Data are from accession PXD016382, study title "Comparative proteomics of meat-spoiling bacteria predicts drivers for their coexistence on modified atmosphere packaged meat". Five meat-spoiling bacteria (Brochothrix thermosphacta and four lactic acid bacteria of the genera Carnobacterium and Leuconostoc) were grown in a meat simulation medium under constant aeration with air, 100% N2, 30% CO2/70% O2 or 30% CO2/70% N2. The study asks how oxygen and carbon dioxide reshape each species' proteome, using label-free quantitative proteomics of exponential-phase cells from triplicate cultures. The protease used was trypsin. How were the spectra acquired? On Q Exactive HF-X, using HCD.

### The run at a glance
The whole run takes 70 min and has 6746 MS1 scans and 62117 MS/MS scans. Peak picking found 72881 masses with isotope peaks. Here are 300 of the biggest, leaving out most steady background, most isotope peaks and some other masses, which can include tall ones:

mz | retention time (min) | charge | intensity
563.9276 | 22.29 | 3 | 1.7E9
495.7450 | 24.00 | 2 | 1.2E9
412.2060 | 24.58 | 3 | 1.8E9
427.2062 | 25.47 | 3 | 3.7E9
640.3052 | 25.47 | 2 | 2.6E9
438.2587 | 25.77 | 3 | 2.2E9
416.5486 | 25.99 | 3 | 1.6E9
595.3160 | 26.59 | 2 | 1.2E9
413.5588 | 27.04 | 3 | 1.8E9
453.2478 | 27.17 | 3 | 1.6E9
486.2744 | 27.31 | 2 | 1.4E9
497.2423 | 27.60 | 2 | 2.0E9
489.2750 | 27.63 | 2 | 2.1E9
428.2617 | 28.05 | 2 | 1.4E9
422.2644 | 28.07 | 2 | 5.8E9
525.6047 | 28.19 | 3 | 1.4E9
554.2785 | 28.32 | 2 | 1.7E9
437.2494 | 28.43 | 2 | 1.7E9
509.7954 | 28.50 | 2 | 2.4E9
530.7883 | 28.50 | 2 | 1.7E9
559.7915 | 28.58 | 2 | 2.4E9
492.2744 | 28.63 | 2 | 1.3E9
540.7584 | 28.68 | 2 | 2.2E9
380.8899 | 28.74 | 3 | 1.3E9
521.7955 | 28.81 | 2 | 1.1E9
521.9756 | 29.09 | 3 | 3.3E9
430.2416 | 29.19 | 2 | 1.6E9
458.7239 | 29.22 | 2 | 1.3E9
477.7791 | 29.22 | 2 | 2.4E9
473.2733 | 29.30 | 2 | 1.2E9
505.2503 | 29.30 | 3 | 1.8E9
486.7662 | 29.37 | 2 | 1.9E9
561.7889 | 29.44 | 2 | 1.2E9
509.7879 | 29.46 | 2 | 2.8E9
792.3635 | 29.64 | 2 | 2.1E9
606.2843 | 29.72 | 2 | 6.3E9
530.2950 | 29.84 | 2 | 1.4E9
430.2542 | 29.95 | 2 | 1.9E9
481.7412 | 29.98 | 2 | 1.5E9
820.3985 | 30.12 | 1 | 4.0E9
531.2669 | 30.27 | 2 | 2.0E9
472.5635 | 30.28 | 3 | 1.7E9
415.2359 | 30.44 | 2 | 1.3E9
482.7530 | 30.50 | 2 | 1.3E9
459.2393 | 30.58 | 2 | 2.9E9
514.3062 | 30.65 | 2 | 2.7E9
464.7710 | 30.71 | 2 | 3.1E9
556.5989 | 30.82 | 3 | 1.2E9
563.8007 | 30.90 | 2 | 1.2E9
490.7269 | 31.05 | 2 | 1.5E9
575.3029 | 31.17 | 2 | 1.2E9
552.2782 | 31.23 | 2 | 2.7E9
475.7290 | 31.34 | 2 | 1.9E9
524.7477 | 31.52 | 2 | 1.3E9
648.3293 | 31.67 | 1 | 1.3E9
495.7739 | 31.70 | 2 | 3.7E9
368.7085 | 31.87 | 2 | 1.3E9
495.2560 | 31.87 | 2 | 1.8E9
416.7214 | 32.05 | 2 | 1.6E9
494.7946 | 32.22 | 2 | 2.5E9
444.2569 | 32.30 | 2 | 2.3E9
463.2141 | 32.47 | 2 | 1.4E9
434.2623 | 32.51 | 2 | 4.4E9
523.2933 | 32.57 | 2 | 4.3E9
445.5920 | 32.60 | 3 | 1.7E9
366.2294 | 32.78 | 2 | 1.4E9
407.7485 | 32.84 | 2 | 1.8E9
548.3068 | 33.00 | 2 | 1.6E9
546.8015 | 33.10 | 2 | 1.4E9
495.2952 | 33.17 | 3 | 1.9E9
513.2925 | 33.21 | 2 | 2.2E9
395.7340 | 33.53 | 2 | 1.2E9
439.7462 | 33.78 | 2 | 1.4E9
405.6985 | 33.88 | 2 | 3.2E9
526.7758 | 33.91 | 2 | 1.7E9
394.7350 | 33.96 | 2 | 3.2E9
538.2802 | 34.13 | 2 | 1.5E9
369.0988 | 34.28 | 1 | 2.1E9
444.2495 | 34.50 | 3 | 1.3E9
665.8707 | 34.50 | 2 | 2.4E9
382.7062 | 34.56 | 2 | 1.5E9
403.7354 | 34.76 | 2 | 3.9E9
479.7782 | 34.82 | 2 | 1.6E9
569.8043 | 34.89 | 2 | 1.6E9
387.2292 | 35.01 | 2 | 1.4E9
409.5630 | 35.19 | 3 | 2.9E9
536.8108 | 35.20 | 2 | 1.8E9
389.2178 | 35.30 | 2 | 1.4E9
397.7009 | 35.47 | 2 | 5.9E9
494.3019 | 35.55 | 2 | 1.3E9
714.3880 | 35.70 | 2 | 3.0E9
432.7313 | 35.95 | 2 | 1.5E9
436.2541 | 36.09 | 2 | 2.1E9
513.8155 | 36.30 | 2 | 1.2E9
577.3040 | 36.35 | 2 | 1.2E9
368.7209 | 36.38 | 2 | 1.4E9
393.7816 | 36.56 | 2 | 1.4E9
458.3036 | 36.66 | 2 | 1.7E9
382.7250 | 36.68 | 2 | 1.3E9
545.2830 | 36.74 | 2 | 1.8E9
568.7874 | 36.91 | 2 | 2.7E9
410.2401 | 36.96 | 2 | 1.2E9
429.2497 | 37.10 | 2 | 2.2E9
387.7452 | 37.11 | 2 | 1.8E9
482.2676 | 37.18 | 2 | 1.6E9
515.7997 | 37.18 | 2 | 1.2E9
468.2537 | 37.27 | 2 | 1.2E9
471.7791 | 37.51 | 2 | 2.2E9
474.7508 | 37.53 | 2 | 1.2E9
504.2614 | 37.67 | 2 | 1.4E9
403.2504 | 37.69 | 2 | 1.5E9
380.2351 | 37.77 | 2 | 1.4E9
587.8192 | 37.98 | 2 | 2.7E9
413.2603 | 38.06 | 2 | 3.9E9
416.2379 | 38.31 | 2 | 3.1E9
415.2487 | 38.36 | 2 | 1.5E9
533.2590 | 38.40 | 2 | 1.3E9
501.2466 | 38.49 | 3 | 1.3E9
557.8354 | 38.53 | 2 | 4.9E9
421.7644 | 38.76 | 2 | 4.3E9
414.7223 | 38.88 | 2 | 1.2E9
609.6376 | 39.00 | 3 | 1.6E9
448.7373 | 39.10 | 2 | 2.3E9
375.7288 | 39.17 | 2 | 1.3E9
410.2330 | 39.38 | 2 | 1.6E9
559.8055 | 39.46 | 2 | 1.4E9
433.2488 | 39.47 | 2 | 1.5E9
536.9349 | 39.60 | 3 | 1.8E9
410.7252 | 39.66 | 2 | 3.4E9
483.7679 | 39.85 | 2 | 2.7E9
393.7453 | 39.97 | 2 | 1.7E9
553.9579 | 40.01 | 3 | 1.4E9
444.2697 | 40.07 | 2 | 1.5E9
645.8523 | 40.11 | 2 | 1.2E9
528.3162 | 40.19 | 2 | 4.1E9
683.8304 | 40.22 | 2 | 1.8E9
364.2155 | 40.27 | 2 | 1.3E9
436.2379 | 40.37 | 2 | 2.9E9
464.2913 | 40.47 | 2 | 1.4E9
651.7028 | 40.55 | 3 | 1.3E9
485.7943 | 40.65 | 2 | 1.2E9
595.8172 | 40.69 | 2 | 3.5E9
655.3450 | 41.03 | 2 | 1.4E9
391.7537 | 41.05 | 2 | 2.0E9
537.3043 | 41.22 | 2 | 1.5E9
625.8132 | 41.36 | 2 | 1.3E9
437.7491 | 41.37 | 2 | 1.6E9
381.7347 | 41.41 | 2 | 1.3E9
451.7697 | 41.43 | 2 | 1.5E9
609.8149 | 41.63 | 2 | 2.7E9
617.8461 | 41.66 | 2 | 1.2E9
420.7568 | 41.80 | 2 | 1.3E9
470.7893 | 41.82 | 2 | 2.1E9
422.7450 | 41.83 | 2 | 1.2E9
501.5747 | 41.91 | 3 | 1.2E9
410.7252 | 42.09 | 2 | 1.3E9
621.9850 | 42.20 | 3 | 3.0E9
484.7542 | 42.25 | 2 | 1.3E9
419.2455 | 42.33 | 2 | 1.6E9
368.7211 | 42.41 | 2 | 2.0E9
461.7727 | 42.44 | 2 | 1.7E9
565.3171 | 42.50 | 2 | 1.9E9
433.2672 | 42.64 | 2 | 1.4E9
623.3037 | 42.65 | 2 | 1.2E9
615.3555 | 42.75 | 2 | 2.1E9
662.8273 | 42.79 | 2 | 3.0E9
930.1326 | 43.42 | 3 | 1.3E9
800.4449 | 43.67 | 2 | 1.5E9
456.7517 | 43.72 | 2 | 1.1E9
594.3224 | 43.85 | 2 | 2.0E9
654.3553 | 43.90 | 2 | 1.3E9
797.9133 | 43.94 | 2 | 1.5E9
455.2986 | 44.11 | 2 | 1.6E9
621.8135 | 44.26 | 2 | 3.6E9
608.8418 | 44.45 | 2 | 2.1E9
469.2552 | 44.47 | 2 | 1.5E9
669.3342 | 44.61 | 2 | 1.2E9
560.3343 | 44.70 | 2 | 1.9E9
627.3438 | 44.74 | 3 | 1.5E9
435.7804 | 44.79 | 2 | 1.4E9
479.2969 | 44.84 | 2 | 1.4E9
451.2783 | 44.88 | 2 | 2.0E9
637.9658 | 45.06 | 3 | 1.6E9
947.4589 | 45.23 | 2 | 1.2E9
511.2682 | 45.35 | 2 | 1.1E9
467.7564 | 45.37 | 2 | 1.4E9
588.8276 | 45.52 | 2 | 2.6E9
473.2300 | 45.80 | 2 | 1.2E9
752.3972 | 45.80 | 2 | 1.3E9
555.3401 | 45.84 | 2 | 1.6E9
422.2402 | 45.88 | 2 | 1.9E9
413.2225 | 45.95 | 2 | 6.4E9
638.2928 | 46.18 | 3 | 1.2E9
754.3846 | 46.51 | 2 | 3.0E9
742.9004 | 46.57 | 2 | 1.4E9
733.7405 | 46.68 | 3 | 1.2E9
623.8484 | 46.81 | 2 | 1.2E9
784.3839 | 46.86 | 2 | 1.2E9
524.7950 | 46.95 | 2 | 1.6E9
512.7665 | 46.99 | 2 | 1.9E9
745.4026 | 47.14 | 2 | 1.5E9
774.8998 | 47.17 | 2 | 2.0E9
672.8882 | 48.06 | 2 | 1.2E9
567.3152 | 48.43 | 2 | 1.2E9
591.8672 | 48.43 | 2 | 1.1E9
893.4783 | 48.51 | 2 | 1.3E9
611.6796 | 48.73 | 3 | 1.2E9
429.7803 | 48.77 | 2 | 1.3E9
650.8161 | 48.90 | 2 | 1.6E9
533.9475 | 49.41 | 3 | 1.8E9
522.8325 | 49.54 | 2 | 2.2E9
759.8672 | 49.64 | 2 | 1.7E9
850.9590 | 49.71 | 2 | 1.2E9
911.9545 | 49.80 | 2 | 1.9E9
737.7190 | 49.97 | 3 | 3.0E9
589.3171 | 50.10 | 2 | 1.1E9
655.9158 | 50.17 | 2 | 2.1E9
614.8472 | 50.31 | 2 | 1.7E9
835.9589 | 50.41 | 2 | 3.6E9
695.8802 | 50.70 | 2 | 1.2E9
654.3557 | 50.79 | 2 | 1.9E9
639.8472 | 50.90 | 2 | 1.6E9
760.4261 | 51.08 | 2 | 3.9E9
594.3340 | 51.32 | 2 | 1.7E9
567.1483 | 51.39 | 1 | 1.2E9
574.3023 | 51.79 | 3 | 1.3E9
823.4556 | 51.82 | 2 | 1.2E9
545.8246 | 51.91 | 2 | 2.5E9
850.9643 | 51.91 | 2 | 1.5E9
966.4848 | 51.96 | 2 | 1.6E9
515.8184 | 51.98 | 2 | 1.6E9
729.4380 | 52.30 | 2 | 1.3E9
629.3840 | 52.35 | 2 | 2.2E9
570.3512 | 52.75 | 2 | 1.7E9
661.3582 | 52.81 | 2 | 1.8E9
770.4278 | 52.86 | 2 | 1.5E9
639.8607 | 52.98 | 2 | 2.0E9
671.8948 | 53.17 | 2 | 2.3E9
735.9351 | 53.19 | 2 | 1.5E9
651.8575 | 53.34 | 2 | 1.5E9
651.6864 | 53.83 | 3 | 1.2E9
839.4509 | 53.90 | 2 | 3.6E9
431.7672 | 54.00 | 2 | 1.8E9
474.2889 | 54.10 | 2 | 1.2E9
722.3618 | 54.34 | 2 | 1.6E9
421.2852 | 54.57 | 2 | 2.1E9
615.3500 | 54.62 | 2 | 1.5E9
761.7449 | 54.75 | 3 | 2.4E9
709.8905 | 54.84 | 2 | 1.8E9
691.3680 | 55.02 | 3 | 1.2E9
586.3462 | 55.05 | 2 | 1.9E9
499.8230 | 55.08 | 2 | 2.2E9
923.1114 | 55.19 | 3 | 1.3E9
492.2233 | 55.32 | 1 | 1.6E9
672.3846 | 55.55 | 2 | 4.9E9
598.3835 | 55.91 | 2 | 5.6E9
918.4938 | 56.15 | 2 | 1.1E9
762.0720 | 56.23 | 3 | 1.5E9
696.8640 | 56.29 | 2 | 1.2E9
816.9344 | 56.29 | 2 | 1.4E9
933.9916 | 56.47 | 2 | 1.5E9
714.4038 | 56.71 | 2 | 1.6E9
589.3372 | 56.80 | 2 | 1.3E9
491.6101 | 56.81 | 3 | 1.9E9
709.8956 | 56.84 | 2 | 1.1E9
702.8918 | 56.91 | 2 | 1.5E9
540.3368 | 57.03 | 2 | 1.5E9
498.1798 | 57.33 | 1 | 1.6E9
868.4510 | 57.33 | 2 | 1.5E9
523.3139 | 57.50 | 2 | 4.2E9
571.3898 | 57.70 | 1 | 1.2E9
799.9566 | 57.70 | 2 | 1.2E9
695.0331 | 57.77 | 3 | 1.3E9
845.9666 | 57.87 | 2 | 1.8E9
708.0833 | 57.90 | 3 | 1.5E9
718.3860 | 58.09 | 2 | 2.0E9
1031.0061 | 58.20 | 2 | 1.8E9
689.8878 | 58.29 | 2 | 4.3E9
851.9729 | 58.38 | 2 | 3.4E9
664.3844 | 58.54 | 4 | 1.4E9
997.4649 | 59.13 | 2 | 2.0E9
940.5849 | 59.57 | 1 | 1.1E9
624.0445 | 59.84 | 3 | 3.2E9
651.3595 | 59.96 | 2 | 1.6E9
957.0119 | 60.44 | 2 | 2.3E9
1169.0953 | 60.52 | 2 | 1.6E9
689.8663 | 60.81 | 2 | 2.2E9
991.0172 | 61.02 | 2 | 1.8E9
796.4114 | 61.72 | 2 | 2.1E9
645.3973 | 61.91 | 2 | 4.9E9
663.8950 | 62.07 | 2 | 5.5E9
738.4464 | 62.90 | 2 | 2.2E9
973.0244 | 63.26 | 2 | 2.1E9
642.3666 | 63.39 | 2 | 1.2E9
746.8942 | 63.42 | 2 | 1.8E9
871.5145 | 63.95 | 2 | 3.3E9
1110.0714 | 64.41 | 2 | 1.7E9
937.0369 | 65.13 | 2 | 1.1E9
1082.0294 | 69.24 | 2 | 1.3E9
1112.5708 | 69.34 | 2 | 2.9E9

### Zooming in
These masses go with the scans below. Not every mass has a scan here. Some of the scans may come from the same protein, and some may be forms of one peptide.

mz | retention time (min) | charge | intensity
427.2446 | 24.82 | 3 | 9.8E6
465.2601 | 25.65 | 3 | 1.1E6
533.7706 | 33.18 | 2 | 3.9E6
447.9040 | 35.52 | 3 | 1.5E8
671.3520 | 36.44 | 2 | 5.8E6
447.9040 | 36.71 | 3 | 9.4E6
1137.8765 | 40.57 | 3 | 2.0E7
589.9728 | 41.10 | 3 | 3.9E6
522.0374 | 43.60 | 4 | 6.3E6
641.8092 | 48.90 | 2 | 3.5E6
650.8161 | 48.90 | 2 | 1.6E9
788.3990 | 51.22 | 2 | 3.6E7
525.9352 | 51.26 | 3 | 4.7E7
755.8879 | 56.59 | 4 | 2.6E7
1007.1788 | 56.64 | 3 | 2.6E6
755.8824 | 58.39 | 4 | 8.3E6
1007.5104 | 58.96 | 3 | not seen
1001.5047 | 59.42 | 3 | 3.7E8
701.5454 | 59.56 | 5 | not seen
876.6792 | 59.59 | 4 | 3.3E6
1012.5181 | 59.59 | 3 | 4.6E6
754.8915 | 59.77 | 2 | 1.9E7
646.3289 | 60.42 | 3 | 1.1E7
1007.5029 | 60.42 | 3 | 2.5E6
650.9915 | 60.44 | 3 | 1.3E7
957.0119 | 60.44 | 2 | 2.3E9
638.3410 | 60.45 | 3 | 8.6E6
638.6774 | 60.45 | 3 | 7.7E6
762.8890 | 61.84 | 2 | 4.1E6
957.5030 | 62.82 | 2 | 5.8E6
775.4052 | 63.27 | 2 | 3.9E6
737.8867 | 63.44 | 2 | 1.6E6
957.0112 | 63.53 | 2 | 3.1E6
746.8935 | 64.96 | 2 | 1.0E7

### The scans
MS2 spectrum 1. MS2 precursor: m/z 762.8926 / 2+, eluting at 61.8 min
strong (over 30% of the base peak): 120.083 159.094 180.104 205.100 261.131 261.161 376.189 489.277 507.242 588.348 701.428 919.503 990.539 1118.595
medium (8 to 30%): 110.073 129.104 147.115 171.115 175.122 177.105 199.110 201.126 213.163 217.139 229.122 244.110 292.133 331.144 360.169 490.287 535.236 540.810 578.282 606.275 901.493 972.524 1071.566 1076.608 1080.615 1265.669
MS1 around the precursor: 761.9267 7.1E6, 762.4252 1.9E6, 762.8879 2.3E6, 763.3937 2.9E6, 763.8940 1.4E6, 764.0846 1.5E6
Interpretation: FGSGWAW(diox)LVLDGGK [probable, 90%]
Peaks accounted for: 147.115 y1, 261.161 y3, 376.189 y4, 489.277 y5, 588.348 y6, 701.428 y7, 919.503 y8, 990.539 y9, 205.100 b2, 292.133 b3, 535.236 b5, 606.275 b6, 129.104 y1-H2O, 901.493 y8-H2O, 972.524 y9-H2O, 331.144 b4-H2O, 177.105 a2, 507.242 a5, 578.282 a6, 201.126 internal LD-CO, 213.163 internal LV, 229.122 internal LD, 244.110 internal GW, 120.083 immonium F, 159.094 immonium W

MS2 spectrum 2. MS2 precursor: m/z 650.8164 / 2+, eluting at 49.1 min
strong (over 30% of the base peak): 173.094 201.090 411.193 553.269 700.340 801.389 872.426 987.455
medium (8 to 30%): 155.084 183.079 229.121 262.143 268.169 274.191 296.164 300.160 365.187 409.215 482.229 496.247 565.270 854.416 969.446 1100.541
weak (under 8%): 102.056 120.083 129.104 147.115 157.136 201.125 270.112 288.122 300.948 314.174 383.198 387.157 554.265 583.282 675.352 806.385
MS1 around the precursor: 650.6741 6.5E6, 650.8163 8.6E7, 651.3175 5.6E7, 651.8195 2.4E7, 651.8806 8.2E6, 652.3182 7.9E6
Interpretation: EAIDATFGSFDK [secure, 99%]
Peaks accounted for: 147.115 y1, 262.143 y2, 409.215 y3, 496.247 y4, 553.269 y5, 700.340 y6, 801.389 y7, 872.426 y8, 987.455 y9, 1100.541 y10, 201.090 b2, 314.174 b3, 129.104 y1-H2O, 854.416 y8-H2O, 969.446 y9-H2O, 183.079 b2-H2O, 296.164 b3-H2O, 411.193 b4-H2O, 482.229 b5-H2O, 583.282 b6-H2O, 102.056 a1, 173.094 a2, 201.125 internal ID-CO, 229.121 internal ID, 270.112 internal DAT-H2O, 288.122 internal DAT, 300.160 internal AID, 120.083 immonium F

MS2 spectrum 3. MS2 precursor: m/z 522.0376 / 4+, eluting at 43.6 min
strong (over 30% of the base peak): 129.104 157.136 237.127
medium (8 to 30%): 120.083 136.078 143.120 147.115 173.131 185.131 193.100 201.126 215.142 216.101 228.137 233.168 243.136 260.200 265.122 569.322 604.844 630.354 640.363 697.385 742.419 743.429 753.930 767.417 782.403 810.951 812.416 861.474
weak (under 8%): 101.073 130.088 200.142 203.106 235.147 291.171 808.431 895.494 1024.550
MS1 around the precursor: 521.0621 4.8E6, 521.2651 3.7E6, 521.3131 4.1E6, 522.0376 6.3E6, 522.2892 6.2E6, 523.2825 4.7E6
Interpretation: TYVTNLNAAIEKHPELGSK [secure, 99%]
Peaks accounted for: 147.115 y1, 291.171 y3, 630.354 y6, 767.417 y7, 1024.550 y9, 569.322 y10++, 604.844 y11++, 640.363 y12++, 697.385 y13++, 753.930 y14++, 810.951 y15++, 861.474 y16++, 265.122 b2, 129.104 y1-H2O, 130.088 y1-NH3, 237.127 a2, 157.136 internal AI-CO, 173.131 internal VT-CO, 185.131 internal AI, 200.142 internal NL-CO, 201.126 internal VT, 215.142 internal IE-CO, 216.101 internal TN, 228.137 internal NL, 243.136 internal IE, 136.078 immonium Y

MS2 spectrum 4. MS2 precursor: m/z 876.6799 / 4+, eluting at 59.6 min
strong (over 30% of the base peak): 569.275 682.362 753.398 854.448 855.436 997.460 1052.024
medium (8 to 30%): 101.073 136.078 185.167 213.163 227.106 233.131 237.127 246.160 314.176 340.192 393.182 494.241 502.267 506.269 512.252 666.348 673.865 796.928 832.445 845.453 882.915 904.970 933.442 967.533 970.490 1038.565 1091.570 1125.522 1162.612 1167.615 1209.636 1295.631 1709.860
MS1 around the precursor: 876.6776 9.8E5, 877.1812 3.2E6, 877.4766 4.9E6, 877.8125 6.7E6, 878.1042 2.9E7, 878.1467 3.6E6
Interpretation: TYQLPELPYAYDALTPYIDEETMHLHHDK [uncertain, 60%]
Peaks accounted for: 882.915 y14++, 933.442 y15++, 393.182 b3, 506.269 b4, 845.453 b7, 237.127 a2, 101.073 immonium Q, 136.078 immonium Y

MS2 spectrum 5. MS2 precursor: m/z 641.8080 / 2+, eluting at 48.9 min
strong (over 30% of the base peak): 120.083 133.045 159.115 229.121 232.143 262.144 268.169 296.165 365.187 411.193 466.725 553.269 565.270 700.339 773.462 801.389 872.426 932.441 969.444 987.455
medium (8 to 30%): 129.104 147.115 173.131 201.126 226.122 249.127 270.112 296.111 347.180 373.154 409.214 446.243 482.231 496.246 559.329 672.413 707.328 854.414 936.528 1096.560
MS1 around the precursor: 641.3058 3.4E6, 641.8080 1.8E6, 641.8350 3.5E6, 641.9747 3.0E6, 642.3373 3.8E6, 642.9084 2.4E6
Against scan 2, the neutral mass is about 18.02 Da lighter. Shared peaks include scan 2's y1, y2, y3, y4, y5, y6, y7 and y8. Moved by the same mass: that scan's y9 to 969.444.
Interpretation: EAID(-h2o)ATFGSFDK [uncertain, 60%] / E(-h2o)AIDATFGSFDK [outside chance, 25%]
Peaks accounted for, taking the likeliest candidate: 147.115 y1, 262.144 y2, 409.214 y3, 496.246 y4, 553.269 y5, 700.339 y6, 801.389 y7, 872.426 y8, 969.444 y9, 411.193 b4, 482.231 b5, 129.104 y1-H2O, 854.414 y8-H2O, 296.165 b3-H2O, 565.270 b6-H2O, 249.127 internal TF, 270.112 internal D(-h2o)AT, 120.083 immonium F

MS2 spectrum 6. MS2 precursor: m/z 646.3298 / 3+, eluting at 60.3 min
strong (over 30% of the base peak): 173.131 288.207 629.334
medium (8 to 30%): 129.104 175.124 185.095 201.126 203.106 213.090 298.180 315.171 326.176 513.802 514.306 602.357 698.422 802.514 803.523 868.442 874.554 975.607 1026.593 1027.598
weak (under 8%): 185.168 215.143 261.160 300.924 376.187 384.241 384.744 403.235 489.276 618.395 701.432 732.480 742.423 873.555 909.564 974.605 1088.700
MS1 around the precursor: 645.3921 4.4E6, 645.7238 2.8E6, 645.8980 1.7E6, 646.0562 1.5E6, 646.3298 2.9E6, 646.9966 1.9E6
Interpretation: TVEELVSNLDAIPEDIR with an aluminium ion in place of three protons (+23.958 Da) (unlocalised) [uncertain, 40%]
Peaks accounted for: 175.124 y1, 288.207 y2, 403.235 y3, 629.334 y5, 315.171 y5++, 742.423 y6, 201.126 b2, 173.131 a2

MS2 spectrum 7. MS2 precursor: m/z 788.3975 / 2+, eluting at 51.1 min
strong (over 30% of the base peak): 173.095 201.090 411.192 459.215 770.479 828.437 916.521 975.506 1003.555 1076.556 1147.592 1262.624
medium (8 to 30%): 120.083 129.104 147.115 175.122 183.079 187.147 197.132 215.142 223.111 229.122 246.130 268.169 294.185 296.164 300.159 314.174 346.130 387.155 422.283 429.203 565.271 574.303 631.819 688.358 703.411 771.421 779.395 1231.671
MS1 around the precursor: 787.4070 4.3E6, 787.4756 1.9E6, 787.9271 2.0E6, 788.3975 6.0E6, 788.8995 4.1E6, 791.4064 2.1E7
Compared with scan 2, the neutral mass is about 275.16 Da heavier. The peaks in common include that scan's b2, b3 and y1. Moved by the same mass: that scan's y4 to 771.421 (y6 here), y5 to 828.437 (y7 here), y6 to 975.506 (y8 here), y7 to 1076.556 (y9 here), y8 to 1147.592 (y10 here).
Interpretation: EAIDATFGSFDKFK [secure, 99%]
Peaks accounted for: 147.115 y1, 294.185 y2, 422.283 y3, 771.421 y6, 828.437 y7, 975.506 y8, 1076.556 y9, 1147.592 y10, 574.303 y10++, 1262.624 y11, 631.819 y11++, 688.358 y12++, 201.090 b2, 314.174 b3, 429.203 b4, 129.104 y1-H2O, 183.079 b2-H2O, 296.164 b3-H2O, 411.192 b4-H2O, 173.095 a2, 779.395 p-H2O++, 229.122 internal ID, 300.159 internal AID, 120.083 immonium F
Probably mixed in: ITEDLSGGVLQDVTK [z=2] - 215.142 b2, 459.215 b4, 703.411 y6, 916.521 y9, 1003.555 y10, 1231.671 y12

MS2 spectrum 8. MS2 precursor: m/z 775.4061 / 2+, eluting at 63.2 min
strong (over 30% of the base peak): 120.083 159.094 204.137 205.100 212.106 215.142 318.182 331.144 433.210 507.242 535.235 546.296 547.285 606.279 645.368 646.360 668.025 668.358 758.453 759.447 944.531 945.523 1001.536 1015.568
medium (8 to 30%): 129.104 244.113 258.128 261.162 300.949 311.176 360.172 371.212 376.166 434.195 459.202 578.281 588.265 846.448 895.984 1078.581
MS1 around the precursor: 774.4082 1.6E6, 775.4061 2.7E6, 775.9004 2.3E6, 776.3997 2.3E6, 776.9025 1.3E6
Compared with scan 1, this peptide measures about 25.03 Da heavier. Shared peaks include that scan's b2, b5 and b6. Shifted by that mass: that scan's y8 to 944.531, y9 to 1015.568.
Interpretation: FGSGWAWLVLDGGK(cam) [uncertain, 60%] / FGSGWAWLVLD(cam)GGK [outside chance, 10%]
Peaks accounted for, taking the likeliest candidate: 204.137 y1, 261.162 y2, 318.182 y3, 433.210 y4, 546.296 y5, 645.368 y6, 758.453 y7, 944.531 y8, 1015.568 y9, 205.100 b2, 535.235 b5, 606.279 b6, 371.212 y7-NH3++, 331.144 b4-H2O, 588.265 b6-H2O, 507.242 a5, 578.281 a6, 244.113 internal GW, 258.128 internal WA, 120.083 immonium F, 159.094 immonium W

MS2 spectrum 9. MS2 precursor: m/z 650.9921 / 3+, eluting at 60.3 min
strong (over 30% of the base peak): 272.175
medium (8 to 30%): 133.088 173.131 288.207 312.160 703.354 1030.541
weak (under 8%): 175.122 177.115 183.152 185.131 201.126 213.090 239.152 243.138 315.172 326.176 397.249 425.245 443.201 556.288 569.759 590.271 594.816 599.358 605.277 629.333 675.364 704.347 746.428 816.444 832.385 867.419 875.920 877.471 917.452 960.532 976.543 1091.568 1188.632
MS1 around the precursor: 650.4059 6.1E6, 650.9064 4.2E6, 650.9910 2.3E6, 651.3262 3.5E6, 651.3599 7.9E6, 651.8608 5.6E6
Interpretation: TVEELVSNLDAIPEDIR plus a calcium ion in place of two protons (+37.947 Da), site not determined [uncertain, 40%]
Peaks accounted for: 175.122 y1, 288.207 y2, 629.333 y5, 315.172 y5++, 875.920 y15++, 201.126 b2, 867.419 y15-NH3++, 312.160 b3-H2O, 173.131 a2

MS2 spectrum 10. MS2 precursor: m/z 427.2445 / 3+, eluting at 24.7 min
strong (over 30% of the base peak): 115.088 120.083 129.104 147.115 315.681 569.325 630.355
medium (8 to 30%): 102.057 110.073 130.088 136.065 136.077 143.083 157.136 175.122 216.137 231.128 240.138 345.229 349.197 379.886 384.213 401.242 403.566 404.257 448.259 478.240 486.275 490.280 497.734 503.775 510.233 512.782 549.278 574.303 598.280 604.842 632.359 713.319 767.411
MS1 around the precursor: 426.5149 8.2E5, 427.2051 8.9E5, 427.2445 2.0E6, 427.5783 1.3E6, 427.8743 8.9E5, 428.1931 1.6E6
Relative to scan 3, the neutral mass is about 805.41 Da lighter. The peaks in common include scan 3's y1, y6, y7, y10++ and y11++.
Interpretation: AAIEKHPELGSK [secure, 99%]
Peaks accounted for: 147.115 y1, 404.257 y4, 630.355 y6, 315.681 y6++, 767.411 y7, 384.213 y7++, 448.259 y8++, 512.782 y9++, 569.325 y10++, 379.886 y10+++, 604.842 y11++, 403.566 y11+++, 143.083 b2, 129.104 y1-H2O, 130.088 y1-NH3, 216.137 y2-H2O, 503.775 y9-H2O++, 632.359 b6-H2O, 486.275 b9-H2O++, 115.088 a2, 102.057 immonium E, 110.073 immonium H

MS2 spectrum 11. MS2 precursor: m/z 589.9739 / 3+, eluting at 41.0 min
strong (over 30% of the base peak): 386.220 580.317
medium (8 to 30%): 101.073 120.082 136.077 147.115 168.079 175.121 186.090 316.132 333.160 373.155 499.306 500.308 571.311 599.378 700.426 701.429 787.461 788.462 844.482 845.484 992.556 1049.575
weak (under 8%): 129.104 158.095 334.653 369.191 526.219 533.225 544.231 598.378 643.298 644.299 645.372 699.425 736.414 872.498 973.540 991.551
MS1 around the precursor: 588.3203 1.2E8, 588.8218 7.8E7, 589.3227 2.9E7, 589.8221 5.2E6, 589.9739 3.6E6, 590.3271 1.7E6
Interpretation: (carb)-HHNTYVTNLNAAIEK [outside chance, 35%]
Peaks accounted for: 147.115 y1, 872.498 y8, 973.540 y9, 533.225 b4, 136.077 immonium Y

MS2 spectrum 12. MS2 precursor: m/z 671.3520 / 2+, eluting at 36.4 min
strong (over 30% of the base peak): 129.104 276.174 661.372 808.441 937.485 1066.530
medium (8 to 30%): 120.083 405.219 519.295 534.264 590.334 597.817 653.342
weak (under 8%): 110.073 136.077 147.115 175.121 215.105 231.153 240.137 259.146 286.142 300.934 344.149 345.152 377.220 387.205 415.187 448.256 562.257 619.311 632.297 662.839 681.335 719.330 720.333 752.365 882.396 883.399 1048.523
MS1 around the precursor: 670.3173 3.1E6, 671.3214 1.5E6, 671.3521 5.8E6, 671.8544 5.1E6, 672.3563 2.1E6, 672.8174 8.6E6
Interpretation: FKEEFAAAATTR [secure, 99%]
Peaks accounted for: 175.121 y1, 377.220 y3, 448.256 y4, 519.295 y5, 590.334 y6, 661.372 y7, 808.441 y8, 937.485 y9, 597.817 y11++, 276.174 b2, 405.219 b3, 534.264 b4, 681.335 b5, 752.365 b6, 1066.530 b10, 259.146 b2-NH3, 387.205 b3-H2O, 1048.523 b10-H2O, 653.342 a5, 662.839 p-NH3++, 120.083 immonium F

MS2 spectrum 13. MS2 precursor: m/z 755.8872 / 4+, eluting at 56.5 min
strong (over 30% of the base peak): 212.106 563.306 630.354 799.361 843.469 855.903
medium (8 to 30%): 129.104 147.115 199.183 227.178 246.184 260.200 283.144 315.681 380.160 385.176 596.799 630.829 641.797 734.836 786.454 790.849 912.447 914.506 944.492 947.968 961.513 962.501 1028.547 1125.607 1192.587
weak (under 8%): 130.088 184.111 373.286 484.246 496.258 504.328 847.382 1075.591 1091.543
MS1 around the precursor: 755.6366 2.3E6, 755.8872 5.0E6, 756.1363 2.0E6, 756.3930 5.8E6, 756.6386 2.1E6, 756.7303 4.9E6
Interpretation: NNGGGHVNHTFFWEILAPNAGGVPTGEVK at M+1 [probable, 90%]
Peaks accounted for: 147.115 y1, 246.184 y2, 630.354 y6, 315.681 y6++, 843.469 y9, 914.506 y10, 1028.547 y11, 1125.607 y12, 563.306 y12++, 641.797 b12++, 734.836 b13++, 799.361 b14++, 855.903 b15++, 912.447 b16++, 947.968 b17++, 129.104 y1-H2O, 130.088 y1-NH3, 790.849 b14-NH3++, 847.382 b15-NH3++, 184.111 internal PN-CO, 199.183 internal IL-CO, 212.106 internal PN, 227.178 internal IL, 283.144 internal APN, 385.176 internal PTGE, 484.246 internal PTGEV, 496.258 internal PNAGGV

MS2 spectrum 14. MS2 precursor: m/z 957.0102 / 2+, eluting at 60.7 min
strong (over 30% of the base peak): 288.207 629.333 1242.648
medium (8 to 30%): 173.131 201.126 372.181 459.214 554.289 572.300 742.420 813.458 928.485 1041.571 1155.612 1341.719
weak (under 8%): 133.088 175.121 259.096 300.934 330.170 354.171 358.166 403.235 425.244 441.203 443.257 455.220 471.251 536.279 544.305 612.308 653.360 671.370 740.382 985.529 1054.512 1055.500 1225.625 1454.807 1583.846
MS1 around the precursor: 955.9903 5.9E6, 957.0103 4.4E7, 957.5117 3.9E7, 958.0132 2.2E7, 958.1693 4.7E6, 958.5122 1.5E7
Interpretation: TVEELVSNLDAIPEDIR [secure, 99%]
Peaks accounted for: 175.121 y1, 288.207 y2, 403.235 y3, 629.333 y5, 742.420 y6, 813.458 y7, 928.485 y8, 1041.571 y9, 1155.612 y10, 1242.648 y11, 1341.719 y12, 1454.807 y13, 1583.846 y14, 201.126 b2, 330.170 b3, 459.214 b4, 572.300 b5, 671.370 b6, 985.529 b9, 612.308 y5-NH3, 1225.625 y11-NH3, 441.203 b4-H2O, 554.289 b5-H2O, 653.360 b6-H2O, 173.131 a2, 544.305 a5, 259.096 internal EE, 354.171 internal EEL-H2O, 358.166 internal VEE, 372.181 internal EEL, 455.220 internal IPED, 471.251 internal VEEL

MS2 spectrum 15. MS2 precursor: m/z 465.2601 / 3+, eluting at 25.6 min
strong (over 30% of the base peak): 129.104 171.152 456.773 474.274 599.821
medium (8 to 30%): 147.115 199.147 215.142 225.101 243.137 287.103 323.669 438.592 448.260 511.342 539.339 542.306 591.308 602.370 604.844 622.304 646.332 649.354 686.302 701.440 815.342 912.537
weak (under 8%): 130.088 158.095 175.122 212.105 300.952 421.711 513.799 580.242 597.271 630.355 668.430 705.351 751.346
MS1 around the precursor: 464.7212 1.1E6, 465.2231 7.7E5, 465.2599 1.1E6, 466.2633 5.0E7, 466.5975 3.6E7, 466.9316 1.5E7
Interpretation: NAAIEKHPELGSK [uncertain, 40%]
Peaks accounted for: 147.115 y1, 630.355 y6, 448.260 y8++, 604.844 y11++, 130.088 y1-NH3, 158.095 a2

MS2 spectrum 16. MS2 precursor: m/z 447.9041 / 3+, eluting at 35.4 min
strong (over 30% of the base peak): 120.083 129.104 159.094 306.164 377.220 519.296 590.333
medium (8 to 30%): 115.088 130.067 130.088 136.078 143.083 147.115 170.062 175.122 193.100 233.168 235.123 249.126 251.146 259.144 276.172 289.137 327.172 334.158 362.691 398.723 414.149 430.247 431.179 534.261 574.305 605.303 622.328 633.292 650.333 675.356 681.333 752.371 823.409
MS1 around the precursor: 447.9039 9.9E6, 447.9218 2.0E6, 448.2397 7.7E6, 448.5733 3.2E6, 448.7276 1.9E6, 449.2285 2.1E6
The same neutral mass as scan 12, in a different charge state. The peaks in common include that scan's b2, b4, b5, b6, y1, y3, y5 and y6.
Interpretation: FKEEFAAAATTR [secure, 98%]
Peaks accounted for: 175.122 y1, 377.220 y3, 519.296 y5, 590.333 y6, 276.172 b2, 534.261 b4, 681.333 b5, 752.371 b6, 823.409 b7, 430.247 y4-H2O, 251.146 y5-H2O++, 259.144 b2-NH3, 115.088 internal AA-CO, 143.083 internal AA, 120.083 immonium F

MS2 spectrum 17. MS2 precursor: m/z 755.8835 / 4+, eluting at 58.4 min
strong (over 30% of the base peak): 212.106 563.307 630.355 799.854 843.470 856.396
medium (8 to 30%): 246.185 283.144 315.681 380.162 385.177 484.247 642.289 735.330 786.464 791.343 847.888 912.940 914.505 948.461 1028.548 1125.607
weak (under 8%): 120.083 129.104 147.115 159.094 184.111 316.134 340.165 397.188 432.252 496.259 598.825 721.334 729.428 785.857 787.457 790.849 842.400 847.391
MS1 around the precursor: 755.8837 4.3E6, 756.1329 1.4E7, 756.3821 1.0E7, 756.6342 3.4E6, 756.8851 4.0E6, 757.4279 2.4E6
Interpretation: NN(deam)GGGHVNHTFFWEILAPNAGGVPTGEVK [favoured, 80%] / N(deam)NGGGHVNHTFFWEILAPNAGGVPTGEVK [outside chance, 10%] / NNGGGHVN(deam)HTFFWEILAPNAGGVPTGEVK [outside chance, 10%]
Peaks accounted for, taking the likeliest candidate: 147.115 y1, 246.185 y2, 432.252 y4, 630.355 y6, 315.681 y6++, 729.428 y7, 843.470 y9, 914.505 y10, 1028.548 y11, 1125.607 y12, 563.307 y12++, 598.825 y13++, 642.289 b12++, 735.330 b13++, 799.854 b14++, 856.396 b15++, 912.940 b16++, 948.461 b17++, 129.104 y1-H2O, 790.849 b14-H2O++, 791.343 b14-NH3++, 847.391 b15-H2O++, 847.888 b15-NH3++, 184.111 internal PN-CO, 212.106 internal PN, 283.144 internal APN, 316.134 internal WE, 340.165 internal PNAG, 385.177 internal PTGE, 397.188 internal PNAGG, 484.247 internal PTGEV, 496.259 internal PNAGGV, 120.083 immonium F, 159.094 immonium W

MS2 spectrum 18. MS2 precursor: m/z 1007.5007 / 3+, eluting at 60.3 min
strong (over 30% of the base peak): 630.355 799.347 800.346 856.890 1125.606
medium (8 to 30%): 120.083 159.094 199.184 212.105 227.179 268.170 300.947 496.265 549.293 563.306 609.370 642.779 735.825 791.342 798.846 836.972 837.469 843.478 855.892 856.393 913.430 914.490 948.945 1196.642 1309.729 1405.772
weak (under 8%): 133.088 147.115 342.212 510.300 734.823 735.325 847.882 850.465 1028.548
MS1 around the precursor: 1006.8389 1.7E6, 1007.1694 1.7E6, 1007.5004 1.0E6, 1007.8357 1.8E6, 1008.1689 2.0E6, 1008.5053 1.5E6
Interpretation: NN(deam)GGGHVNHTFFWEILAPNAGGVPTGEVK [favoured, 70%] / N(deam)NGGGHVNHTFFWEILAPNAGGVPTGEVK [outside chance, 10%] / NNGGGHVN(deam)HTFFWEILAPNAGGVPTGEVK [outside chance, 5%]
Peaks accounted for, taking the likeliest candidate: 147.115 y1, 630.355 y6, 843.478 y9, 1028.548 y11, 1125.606 y12, 563.306 y12++, 1196.642 y13, 1309.729 y14, 735.325 b13++, 856.393 b15++, 1405.772 y15-NH3, 791.342 b14-NH3++, 847.882 b15-NH3++, 199.184 internal IL-CO, 212.105 internal PN, 227.179 internal IL, 120.083 immonium F, 159.094 immonium W, 735.825 b13++ isotope

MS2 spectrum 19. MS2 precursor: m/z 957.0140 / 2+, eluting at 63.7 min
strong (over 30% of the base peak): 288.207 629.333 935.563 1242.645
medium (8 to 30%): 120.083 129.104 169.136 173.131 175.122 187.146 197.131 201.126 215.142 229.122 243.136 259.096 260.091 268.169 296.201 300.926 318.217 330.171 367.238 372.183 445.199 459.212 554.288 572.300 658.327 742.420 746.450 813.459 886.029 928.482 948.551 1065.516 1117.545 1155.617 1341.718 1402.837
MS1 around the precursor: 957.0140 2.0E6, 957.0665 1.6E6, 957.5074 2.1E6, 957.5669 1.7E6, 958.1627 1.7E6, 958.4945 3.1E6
Interpretation: TIEDLVSNLDAIPEDIR [uncertain, 50%] / TVEELVSNLDAIPEDIR [uncertain, 40%]
Peaks accounted for, taking the likeliest candidate: 175.122 y1, 288.207 y2, 629.333 y5, 742.420 y6, 813.459 y7, 928.482 y8, 1155.617 y10, 1242.645 y11, 1341.718 y12, 215.142 b2, 459.212 b4, 572.300 b5, 197.131 b2-H2O, 554.288 b5-H2O, 187.146 a2, 201.126 internal DL-CO, 229.122 internal DL, 243.136 internal IE

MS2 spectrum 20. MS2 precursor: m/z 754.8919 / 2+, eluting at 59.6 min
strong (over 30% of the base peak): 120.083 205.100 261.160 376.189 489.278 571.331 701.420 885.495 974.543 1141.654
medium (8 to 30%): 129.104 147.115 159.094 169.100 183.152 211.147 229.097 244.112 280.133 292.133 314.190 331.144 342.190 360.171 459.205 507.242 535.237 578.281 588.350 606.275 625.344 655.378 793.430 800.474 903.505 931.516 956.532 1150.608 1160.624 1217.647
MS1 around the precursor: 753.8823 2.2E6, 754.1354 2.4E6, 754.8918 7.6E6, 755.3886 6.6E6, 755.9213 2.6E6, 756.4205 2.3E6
Against scan 1, this peptide measures about 16.00 Da lighter. Recurring here: that scan's b2, b3, b5, b6, y1, y3, y4 and y5. Moved by the same mass: that scan's y8 to 903.505, y9 to 974.543.
Interpretation: FGSGWAW(ox)LVLDGGK [favoured, 75%]
Peaks accounted for: 147.115 y1, 261.160 y3, 376.189 y4, 489.278 y5, 903.505 y8, 974.543 y9, 1160.624 y10, 1217.647 y11, 205.100 b2, 292.133 b3, 535.237 b5, 606.275 b6, 129.104 y1-H2O, 885.495 y8-H2O, 956.532 y9-H2O, 331.144 b4-H2O, 507.242 a5, 578.281 a6, 244.112 internal GW, 120.083 immonium F, 159.094 immonium W

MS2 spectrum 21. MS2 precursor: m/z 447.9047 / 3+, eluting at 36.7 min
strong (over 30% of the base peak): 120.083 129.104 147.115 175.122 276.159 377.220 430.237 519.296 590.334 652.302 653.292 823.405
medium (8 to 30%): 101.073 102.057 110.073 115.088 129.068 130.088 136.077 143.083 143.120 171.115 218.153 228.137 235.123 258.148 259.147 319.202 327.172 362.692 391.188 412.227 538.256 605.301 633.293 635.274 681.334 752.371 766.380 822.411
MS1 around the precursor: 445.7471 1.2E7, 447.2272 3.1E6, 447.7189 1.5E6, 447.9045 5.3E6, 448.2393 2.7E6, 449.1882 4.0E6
The same precursor as scan 16. Shared peaks include scan 16's b5, b6, b7, y1, y3, y5 and y6.
Interpretation: FKEEFAAAATTR [probable, 90%]
Peaks accounted for: 175.122 y1, 377.220 y3, 519.296 y5, 590.334 y6, 681.334 b5, 752.371 b6, 823.405 b7, 259.147 b2-NH3, 115.088 internal AA-CO, 143.083 internal AA, 258.148 internal KE, 102.057 immonium E, 120.083 immonium F
Probably mixed in: AGINFDEK [z=2] - 129.068 b2, 147.115 y1, 276.159 y2, 391.188 y3, 538.256 y4, 652.302 y5, 822.411 y7

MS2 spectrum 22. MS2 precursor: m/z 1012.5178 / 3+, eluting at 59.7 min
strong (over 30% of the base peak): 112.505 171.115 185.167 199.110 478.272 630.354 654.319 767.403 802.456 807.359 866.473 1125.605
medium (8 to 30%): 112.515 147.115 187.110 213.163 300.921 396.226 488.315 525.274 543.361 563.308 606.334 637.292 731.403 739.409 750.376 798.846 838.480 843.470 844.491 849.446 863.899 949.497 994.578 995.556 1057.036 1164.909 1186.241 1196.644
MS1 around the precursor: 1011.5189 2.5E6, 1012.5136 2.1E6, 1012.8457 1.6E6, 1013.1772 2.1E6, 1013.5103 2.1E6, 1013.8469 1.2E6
Interpretation: NNGGGHVNHTFFW(ox)EILAPNAGGVPTGEVK [outside chance, 30%] / NNGGGHVNH(ox)TFFWEILAPNAGGVPTGEVK [outside chance, 5%] / NNGGGH(ox)VNHTFFWEILAPNAGGVPTGEVK [outside chance, 5%]
Peaks accounted for, taking the likeliest candidate: 147.115 y1, 630.354 y6, 843.470 y9, 1125.605 y12, 563.308 y12++, 1196.644 y13, 807.359 b14++, 863.899 b15++, 798.846 b14-NH3++, 396.226 internal LAPN

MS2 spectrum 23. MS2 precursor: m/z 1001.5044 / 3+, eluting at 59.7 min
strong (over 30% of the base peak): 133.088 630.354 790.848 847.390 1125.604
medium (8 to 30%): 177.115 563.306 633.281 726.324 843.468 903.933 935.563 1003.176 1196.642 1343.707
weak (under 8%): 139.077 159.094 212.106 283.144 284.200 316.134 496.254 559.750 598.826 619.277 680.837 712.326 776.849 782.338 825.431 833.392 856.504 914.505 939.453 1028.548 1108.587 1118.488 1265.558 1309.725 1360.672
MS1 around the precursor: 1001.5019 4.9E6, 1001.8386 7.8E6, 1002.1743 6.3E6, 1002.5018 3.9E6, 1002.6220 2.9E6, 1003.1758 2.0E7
Interpretation: N(-nh3)NGGGHVNHTFFWEILAPNAGGVPTGEVK [outside chance, 15%] / NN(-nh3)GGGHVNHTFFWEILAPNAGGVPTGEVK [outside chance, 15%] / NNGGGHVN(-nh3)HTFFWEILAPNAGGVPTGEVK [outside chance, 5%]
Peaks accounted for, taking the likeliest candidate: 630.354 y6, 843.468 y9, 914.505 y10, 1028.548 y11, 1125.604 y12, 563.306 y12++, 1196.642 y13, 598.826 y13++, 1309.725 y14, 1118.488 b11, 559.750 b11++, 1265.558 b12, 633.281 b12++, 726.324 b13++, 790.848 b14++, 847.390 b15++, 903.933 b16++, 939.453 b17++, 1108.587 y12-NH3, 782.338 b14-NH3++, 212.106 internal PN, 283.144 internal APN, 316.134 internal WE, 159.094 immonium W

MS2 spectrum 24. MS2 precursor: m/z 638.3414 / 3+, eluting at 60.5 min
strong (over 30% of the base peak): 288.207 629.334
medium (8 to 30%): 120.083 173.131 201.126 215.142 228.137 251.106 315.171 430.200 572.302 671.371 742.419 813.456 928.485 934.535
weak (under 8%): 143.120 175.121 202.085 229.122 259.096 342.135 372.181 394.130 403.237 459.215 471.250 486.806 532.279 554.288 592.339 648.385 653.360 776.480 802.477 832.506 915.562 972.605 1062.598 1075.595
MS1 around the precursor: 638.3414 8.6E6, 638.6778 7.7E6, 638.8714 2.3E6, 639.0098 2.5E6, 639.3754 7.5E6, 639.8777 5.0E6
Interpretation: TIEDLVSNLDAIPEDIR [probable, 85%]
Peaks accounted for: 175.121 y1, 288.207 y2, 403.237 y3, 532.279 y4, 629.334 y5, 315.171 y5++, 742.419 y6, 813.456 y7, 928.485 y8, 215.142 b2, 459.215 b4, 572.302 b5, 671.371 b6, 554.288 b5-H2O, 653.360 b6-H2O, 201.126 internal DL-CO, 202.085 internal SN, 228.137 internal NL, 229.122 internal DL, 342.135 internal PED, 430.200 internal SNLD, 471.250 internal IEDL

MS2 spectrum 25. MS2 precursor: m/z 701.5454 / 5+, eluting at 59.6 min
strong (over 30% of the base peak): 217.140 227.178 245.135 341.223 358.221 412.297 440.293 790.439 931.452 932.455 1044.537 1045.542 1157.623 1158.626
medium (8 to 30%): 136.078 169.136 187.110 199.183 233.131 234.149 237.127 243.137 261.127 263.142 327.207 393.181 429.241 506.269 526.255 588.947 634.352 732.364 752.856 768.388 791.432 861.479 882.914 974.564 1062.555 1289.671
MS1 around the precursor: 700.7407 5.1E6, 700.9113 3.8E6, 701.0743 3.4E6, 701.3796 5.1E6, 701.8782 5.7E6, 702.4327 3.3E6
Interpretation: TYQLPELPYAYDALTPYIDEETMHLHHDK [uncertain, 60%]
Peaks accounted for: 752.856 y12++, 882.914 y14++, 588.947 y14+++, 393.181 b3, 506.269 b4, 732.364 b6, 237.127 a2, 136.078 immonium Y
Probably mixed in: IMILYELYESK [z=2] - 234.149 y2, 245.135 b2, 358.221 b3, 526.255 y4, 768.388 y6, 931.452 y7, 1044.537 y8, 1157.623 y9

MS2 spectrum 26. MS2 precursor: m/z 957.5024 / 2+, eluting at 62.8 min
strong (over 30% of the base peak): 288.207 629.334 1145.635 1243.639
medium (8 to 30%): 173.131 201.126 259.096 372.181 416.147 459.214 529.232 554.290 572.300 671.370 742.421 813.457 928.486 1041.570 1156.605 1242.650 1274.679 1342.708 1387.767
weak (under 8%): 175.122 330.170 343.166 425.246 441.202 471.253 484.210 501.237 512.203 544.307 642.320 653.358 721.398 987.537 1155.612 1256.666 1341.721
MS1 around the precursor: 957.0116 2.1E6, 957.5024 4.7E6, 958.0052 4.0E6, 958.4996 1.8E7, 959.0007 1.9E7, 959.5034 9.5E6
Compared with scan 14, this peptide measures about 0.98 Da heavier. Recurring here: scan 14's b6, y1, y2, y5, y6, y7, y8 and y9. Shifted by that mass: that scan's y10 to 1156.605, y11 to 1243.639, y12 to 1342.708.
Interpretation: TVEELVSN(deam)LDAIPEDIR [probable, 90%]
Peaks accounted for: 175.122 y1, 288.207 y2, 629.334 y5, 742.421 y6, 813.457 y7, 928.486 y8, 1041.570 y9, 1156.605 y10, 1243.639 y11, 1342.708 y12, 201.126 b2, 330.170 b3, 459.214 b4, 572.300 b5, 671.370 b6, 441.202 b4-H2O, 554.290 b5-H2O, 653.358 b6-H2O, 173.131 a2, 544.307 a5, 259.096 internal EE, 372.181 internal EEL, 471.253 internal VEEL

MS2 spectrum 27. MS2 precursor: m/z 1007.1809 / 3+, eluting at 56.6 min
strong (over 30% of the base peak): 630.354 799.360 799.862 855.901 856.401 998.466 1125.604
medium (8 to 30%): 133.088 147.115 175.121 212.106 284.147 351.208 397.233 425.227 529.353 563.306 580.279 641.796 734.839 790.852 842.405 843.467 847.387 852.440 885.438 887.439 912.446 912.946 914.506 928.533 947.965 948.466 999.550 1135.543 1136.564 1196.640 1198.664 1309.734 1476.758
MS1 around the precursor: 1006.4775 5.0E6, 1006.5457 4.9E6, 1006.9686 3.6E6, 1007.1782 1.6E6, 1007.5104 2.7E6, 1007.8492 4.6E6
Interpretation: NNGGGHVNHTFFWEILAPNAGGVPTGEVK [probable, 90%]
Peaks accounted for: 147.115 y1, 630.354 y6, 843.467 y9, 914.506 y10, 1125.604 y12, 563.306 y12++, 1196.640 y13, 1309.734 y14, 641.796 b12++, 734.839 b13++, 799.360 b14++, 855.901 b15++, 912.446 b16++, 947.965 b17++, 790.852 b14-NH3++, 847.387 b15-NH3++, 212.106 internal PN, 799.862 b14++ isotope, 856.401 b15++ isotope, 912.946 b16++ isotope, 948.466 b17++ isotope

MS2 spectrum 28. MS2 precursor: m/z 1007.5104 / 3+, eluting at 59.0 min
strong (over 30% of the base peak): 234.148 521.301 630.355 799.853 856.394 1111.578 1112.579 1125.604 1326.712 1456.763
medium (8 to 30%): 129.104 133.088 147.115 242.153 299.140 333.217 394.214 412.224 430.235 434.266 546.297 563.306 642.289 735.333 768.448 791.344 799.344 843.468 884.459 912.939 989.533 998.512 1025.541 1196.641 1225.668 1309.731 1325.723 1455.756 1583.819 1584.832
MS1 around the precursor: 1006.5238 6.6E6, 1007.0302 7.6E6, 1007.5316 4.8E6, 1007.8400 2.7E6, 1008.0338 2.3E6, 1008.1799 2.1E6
Compared with scan 27, this peptide measures about 0.99 Da heavier. Recurring here: that scan's y1, y6, y9, y12, y12++, y13 and y14. Shifted by that mass, divided by the ion's charge: that scan's b12++ to 642.289, b13++ to 735.333, b14++ to 799.853, b15++ to 856.394, b16++ to 912.939.
Interpretation: NN(deam)GGGHVNHTFFWEILAPNAGGVPTGEVK [favoured, 75%] / NNGGGHVN(deam)HTFFWEILAPNAGGVPTGEVK [outside chance, 10%] / N(deam)NGGGHVNHTFFWEILAPNAGGVPTGEVK [outside chance, 5%]
Peaks accounted for, taking the likeliest candidate: 147.115 y1, 630.355 y6, 843.468 y9, 1125.604 y12, 563.306 y12++, 1196.641 y13, 1309.731 y14, 642.289 b12++, 735.333 b13++, 799.853 b14++, 856.394 b15++, 912.939 b16++, 129.104 y1-H2O, 791.344 b14-NH3++

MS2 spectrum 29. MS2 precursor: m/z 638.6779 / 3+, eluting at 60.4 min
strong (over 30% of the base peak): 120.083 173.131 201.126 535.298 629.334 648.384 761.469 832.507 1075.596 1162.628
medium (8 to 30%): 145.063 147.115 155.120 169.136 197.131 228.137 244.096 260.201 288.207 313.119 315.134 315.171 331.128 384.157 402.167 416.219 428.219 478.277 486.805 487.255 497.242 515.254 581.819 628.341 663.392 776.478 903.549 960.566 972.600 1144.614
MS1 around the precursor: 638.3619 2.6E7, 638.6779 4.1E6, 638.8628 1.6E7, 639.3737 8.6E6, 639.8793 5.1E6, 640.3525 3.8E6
Interpretation: unknown

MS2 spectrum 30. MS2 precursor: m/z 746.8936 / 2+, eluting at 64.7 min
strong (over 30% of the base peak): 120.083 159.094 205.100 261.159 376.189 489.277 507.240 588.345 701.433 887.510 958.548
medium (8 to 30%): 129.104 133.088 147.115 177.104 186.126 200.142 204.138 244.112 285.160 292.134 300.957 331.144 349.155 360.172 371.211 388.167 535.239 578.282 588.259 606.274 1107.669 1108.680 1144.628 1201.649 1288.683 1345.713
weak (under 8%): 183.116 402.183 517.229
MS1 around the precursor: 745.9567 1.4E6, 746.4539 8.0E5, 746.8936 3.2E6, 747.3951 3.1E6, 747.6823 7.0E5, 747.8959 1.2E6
Against scan 1, the neutral mass is about 32.00 Da lighter. Shared peaks include scan 1's b5, b6, y1, y3, y4, y5, y6 and y7. Moved by the same mass: scan 1's y8 to 887.510, y9 to 958.548.
Interpretation: FGSGWAWLVLDGGK [secure, 99%]
Peaks accounted for: 147.115 y1, 204.138 y2, 261.159 y3, 376.189 y4, 489.277 y5, 588.345 y6, 701.433 y7, 887.510 y8, 958.548 y9, 1144.628 y10, 1201.649 y11, 1288.683 y12, 1345.713 y13, 205.100 b2, 292.134 b3, 349.155 b4, 535.239 b5, 606.274 b6, 129.104 y1-H2O, 186.126 y2-H2O, 331.144 b4-H2O, 517.229 b5-H2O, 588.259 b6-H2O, 177.104 a2, 507.240 a5, 578.282 a6, 244.112 internal GW, 371.211 internal AWL, 388.167 internal GSGW, 402.183 internal SGWA, 120.083 immonium F, 159.094 immonium W

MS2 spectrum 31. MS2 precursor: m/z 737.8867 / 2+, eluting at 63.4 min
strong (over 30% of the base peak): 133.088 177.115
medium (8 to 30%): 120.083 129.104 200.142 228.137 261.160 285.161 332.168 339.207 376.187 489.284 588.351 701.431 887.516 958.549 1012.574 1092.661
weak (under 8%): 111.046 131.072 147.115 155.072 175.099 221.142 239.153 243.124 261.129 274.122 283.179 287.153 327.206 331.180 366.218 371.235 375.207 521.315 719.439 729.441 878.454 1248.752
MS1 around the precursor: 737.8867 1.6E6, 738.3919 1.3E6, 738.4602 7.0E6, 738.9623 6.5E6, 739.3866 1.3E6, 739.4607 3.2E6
Relative to scan 30, the neutral mass is about 18.01 Da lighter. Recurring here: that scan's y1, y3, y4, y6, y7, y8 and y9. Shifted by that mass: that scan's b3 to 274.122.
Interpretation: FGS(-h2o)GWAWLVLDGGK [favoured, 80%]
Peaks accounted for: 147.115 y1, 261.160 y3, 376.187 y4, 588.351 y6, 701.431 y7, 887.516 y8, 958.549 y9, 274.122 b3, 129.104 y1-H2O, 120.083 immonium F

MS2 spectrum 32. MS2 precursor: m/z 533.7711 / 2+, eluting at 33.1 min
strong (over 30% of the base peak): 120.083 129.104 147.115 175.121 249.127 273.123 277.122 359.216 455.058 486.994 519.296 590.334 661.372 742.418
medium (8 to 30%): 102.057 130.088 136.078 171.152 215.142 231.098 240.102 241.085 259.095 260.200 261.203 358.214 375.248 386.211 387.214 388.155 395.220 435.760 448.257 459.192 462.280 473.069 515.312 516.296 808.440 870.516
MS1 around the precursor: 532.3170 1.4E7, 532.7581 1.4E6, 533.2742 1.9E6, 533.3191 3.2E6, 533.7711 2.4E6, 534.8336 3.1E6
Compared with scan 12, this peptide measures about 275.16 Da lighter. Recurring here: scan 12's y1, y4, y5, y6, y7 and y8. Shifted by that mass: that scan's b4 to 259.095 (b2 here).
Interpretation: EEFAAAATTR [secure, 99%]
Peaks accounted for: 175.121 y1, 448.257 y4, 519.296 y5, 590.334 y6, 661.372 y7, 808.440 y8, 259.095 b2, 241.085 b2-H2O, 388.155 b3-H2O, 459.192 b4-H2O, 102.057 a1, 231.098 a2, 120.083 immonium F

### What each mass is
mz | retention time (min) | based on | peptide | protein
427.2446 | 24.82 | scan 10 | AAIEKHPELGSK | Superoxide dismutase (A0A2R8A1D1)
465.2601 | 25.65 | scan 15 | NAAIEKHPELGSK (only a guess) | Superoxide dismutase (A0A2R8A1D1), if the peptide is right
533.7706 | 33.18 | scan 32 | EEFAAAATTR | Superoxide dismutase (A0A2R8A1D1)
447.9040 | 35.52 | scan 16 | FKEEFAAAATTR | Superoxide dismutase (A0A2R8A1D1)
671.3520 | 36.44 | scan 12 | FKEEFAAAATTR | Superoxide dismutase (A0A2R8A1D1)
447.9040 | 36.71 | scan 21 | FKEEFAAAATTR | Superoxide dismutase (A0A2R8A1D1)
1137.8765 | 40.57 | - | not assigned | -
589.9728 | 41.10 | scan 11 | (carb)-HHNTYVTNLNAAIEK (only a guess) | Superoxide dismutase (A0A2R8A1D1), if the peptide is right
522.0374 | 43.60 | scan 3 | TYVTNLNAAIEKHPELGSK | Superoxide dismutase (A0A2R8A1D1)
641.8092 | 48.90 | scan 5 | EAID(-h2o)ATFGSFDK (site uncertain) | Superoxide dismutase (A0A2R8A1D1)
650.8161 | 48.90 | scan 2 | EAIDATFGSFDK | Superoxide dismutase (A0A2R8A1D1)
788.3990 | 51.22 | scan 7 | EAIDATFGSFDKFK | Superoxide dismutase (A0A2R8A1D1)
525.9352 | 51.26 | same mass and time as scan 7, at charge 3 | EAIDATFGSFDKFK | Superoxide dismutase (A0A2R8A1D1)
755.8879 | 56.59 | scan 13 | NNGGGHVNHTFFWEILAPNAGGVPTGEVK at M+1 | Superoxide dismutase (A0A2R8A1D1)
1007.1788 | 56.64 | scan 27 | NNGGGHVNHTFFWEILAPNAGGVPTGEVK | Superoxide dismutase (A0A2R8A1D1)
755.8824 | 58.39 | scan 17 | NN(deam)GGGHVNHTFFWEILAPNAGGVPTGEVK (site uncertain) | Superoxide dismutase (A0A2R8A1D1)
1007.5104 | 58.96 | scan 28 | NN(deam)GGGHVNHTFFWEILAPNAGGVPTGEVK (site uncertain) | Superoxide dismutase (A0A2R8A1D1)
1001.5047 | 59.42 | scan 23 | N(-nh3)NGGGHVNHTFFWEILAPNAGGVPTGEVK (only a guess) | Superoxide dismutase (A0A2R8A1D1), if the peptide is right
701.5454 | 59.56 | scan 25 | TYQLPELPYAYDALTPYIDEETMHLHHDK (uncertain) | Superoxide dismutase (A0A2R8A1D1), if the peptide is right
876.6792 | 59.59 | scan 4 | TYQLPELPYAYDALTPYIDEETMHLHHDK (uncertain) | Superoxide dismutase (A0A2R8A1D1), if the peptide is right
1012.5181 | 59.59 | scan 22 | NNGGGHVNHTFFW(ox)EILAPNAGGVPTGEVK (only a guess) | Superoxide dismutase (A0A2R8A1D1), if the peptide is right
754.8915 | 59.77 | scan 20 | FGSGWAW(ox)LVLDGGK (uncertain) | Superoxide dismutase (A0A2R8A1D1), if the peptide is right
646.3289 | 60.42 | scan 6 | TVEELVSNLDAIPEDIR with an aluminium ion in place of three protons (+23.958 Da); the site is not settled (only a guess) | Superoxide dismutase (A0A2R8A1D1), if the peptide is right
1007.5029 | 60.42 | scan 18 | NN(deam)GGGHVNHTFFWEILAPNAGGVPTGEVK (site uncertain) | Superoxide dismutase (A0A2R8A1D1)
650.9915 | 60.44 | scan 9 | TVEELVSNLDAIPEDIR + a calcium ion in place of two protons (+37.947 Da) (site open) (only a guess) | Superoxide dismutase (A0A2R8A1D1), if the peptide is right
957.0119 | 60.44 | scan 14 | TVEELVSNLDAIPEDIR | Superoxide dismutase (A0A2R8A1D1)
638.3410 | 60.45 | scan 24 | TIEDLVSNLDAIPEDIR | -
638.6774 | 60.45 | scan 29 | not assigned | -
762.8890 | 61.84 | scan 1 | FGSGWAW(diox)LVLDGGK | Superoxide dismutase (A0A2R8A1D1)
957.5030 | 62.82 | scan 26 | TVEELVSN(deam)LDAIPEDIR | Superoxide dismutase (A0A2R8A1D1)
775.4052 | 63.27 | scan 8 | FGSGWAWLVLDGGK(cam) (uncertain) | Superoxide dismutase (A0A2R8A1D1), if the peptide is right
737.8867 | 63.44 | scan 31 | FGS(-h2o)GWAWLVLDGGK (uncertain) | Superoxide dismutase (A0A2R8A1D1), if the peptide is right
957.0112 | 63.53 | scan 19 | TIEDLVSNLDAIPEDIR (uncertain) | -
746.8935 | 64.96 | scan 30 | FGSGWAWLVLDGGK | Superoxide dismutase (A0A2R8A1D1)

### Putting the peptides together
- Scans 1, 2, 3, 5, 7, 10, 12, 13, 14, 16, 17, 18, 21, 26, 27, 28, 30 and 32: 9 peptides of Superoxide dismutase (CKN69_12315, A0A2R8A1D1). These scans cover residues 34-69 and 74-140 of its 202 residues. Scans 4, 6, 8, 9, 11, 15, 20, 22, 23, 25 and 31 may belong here too.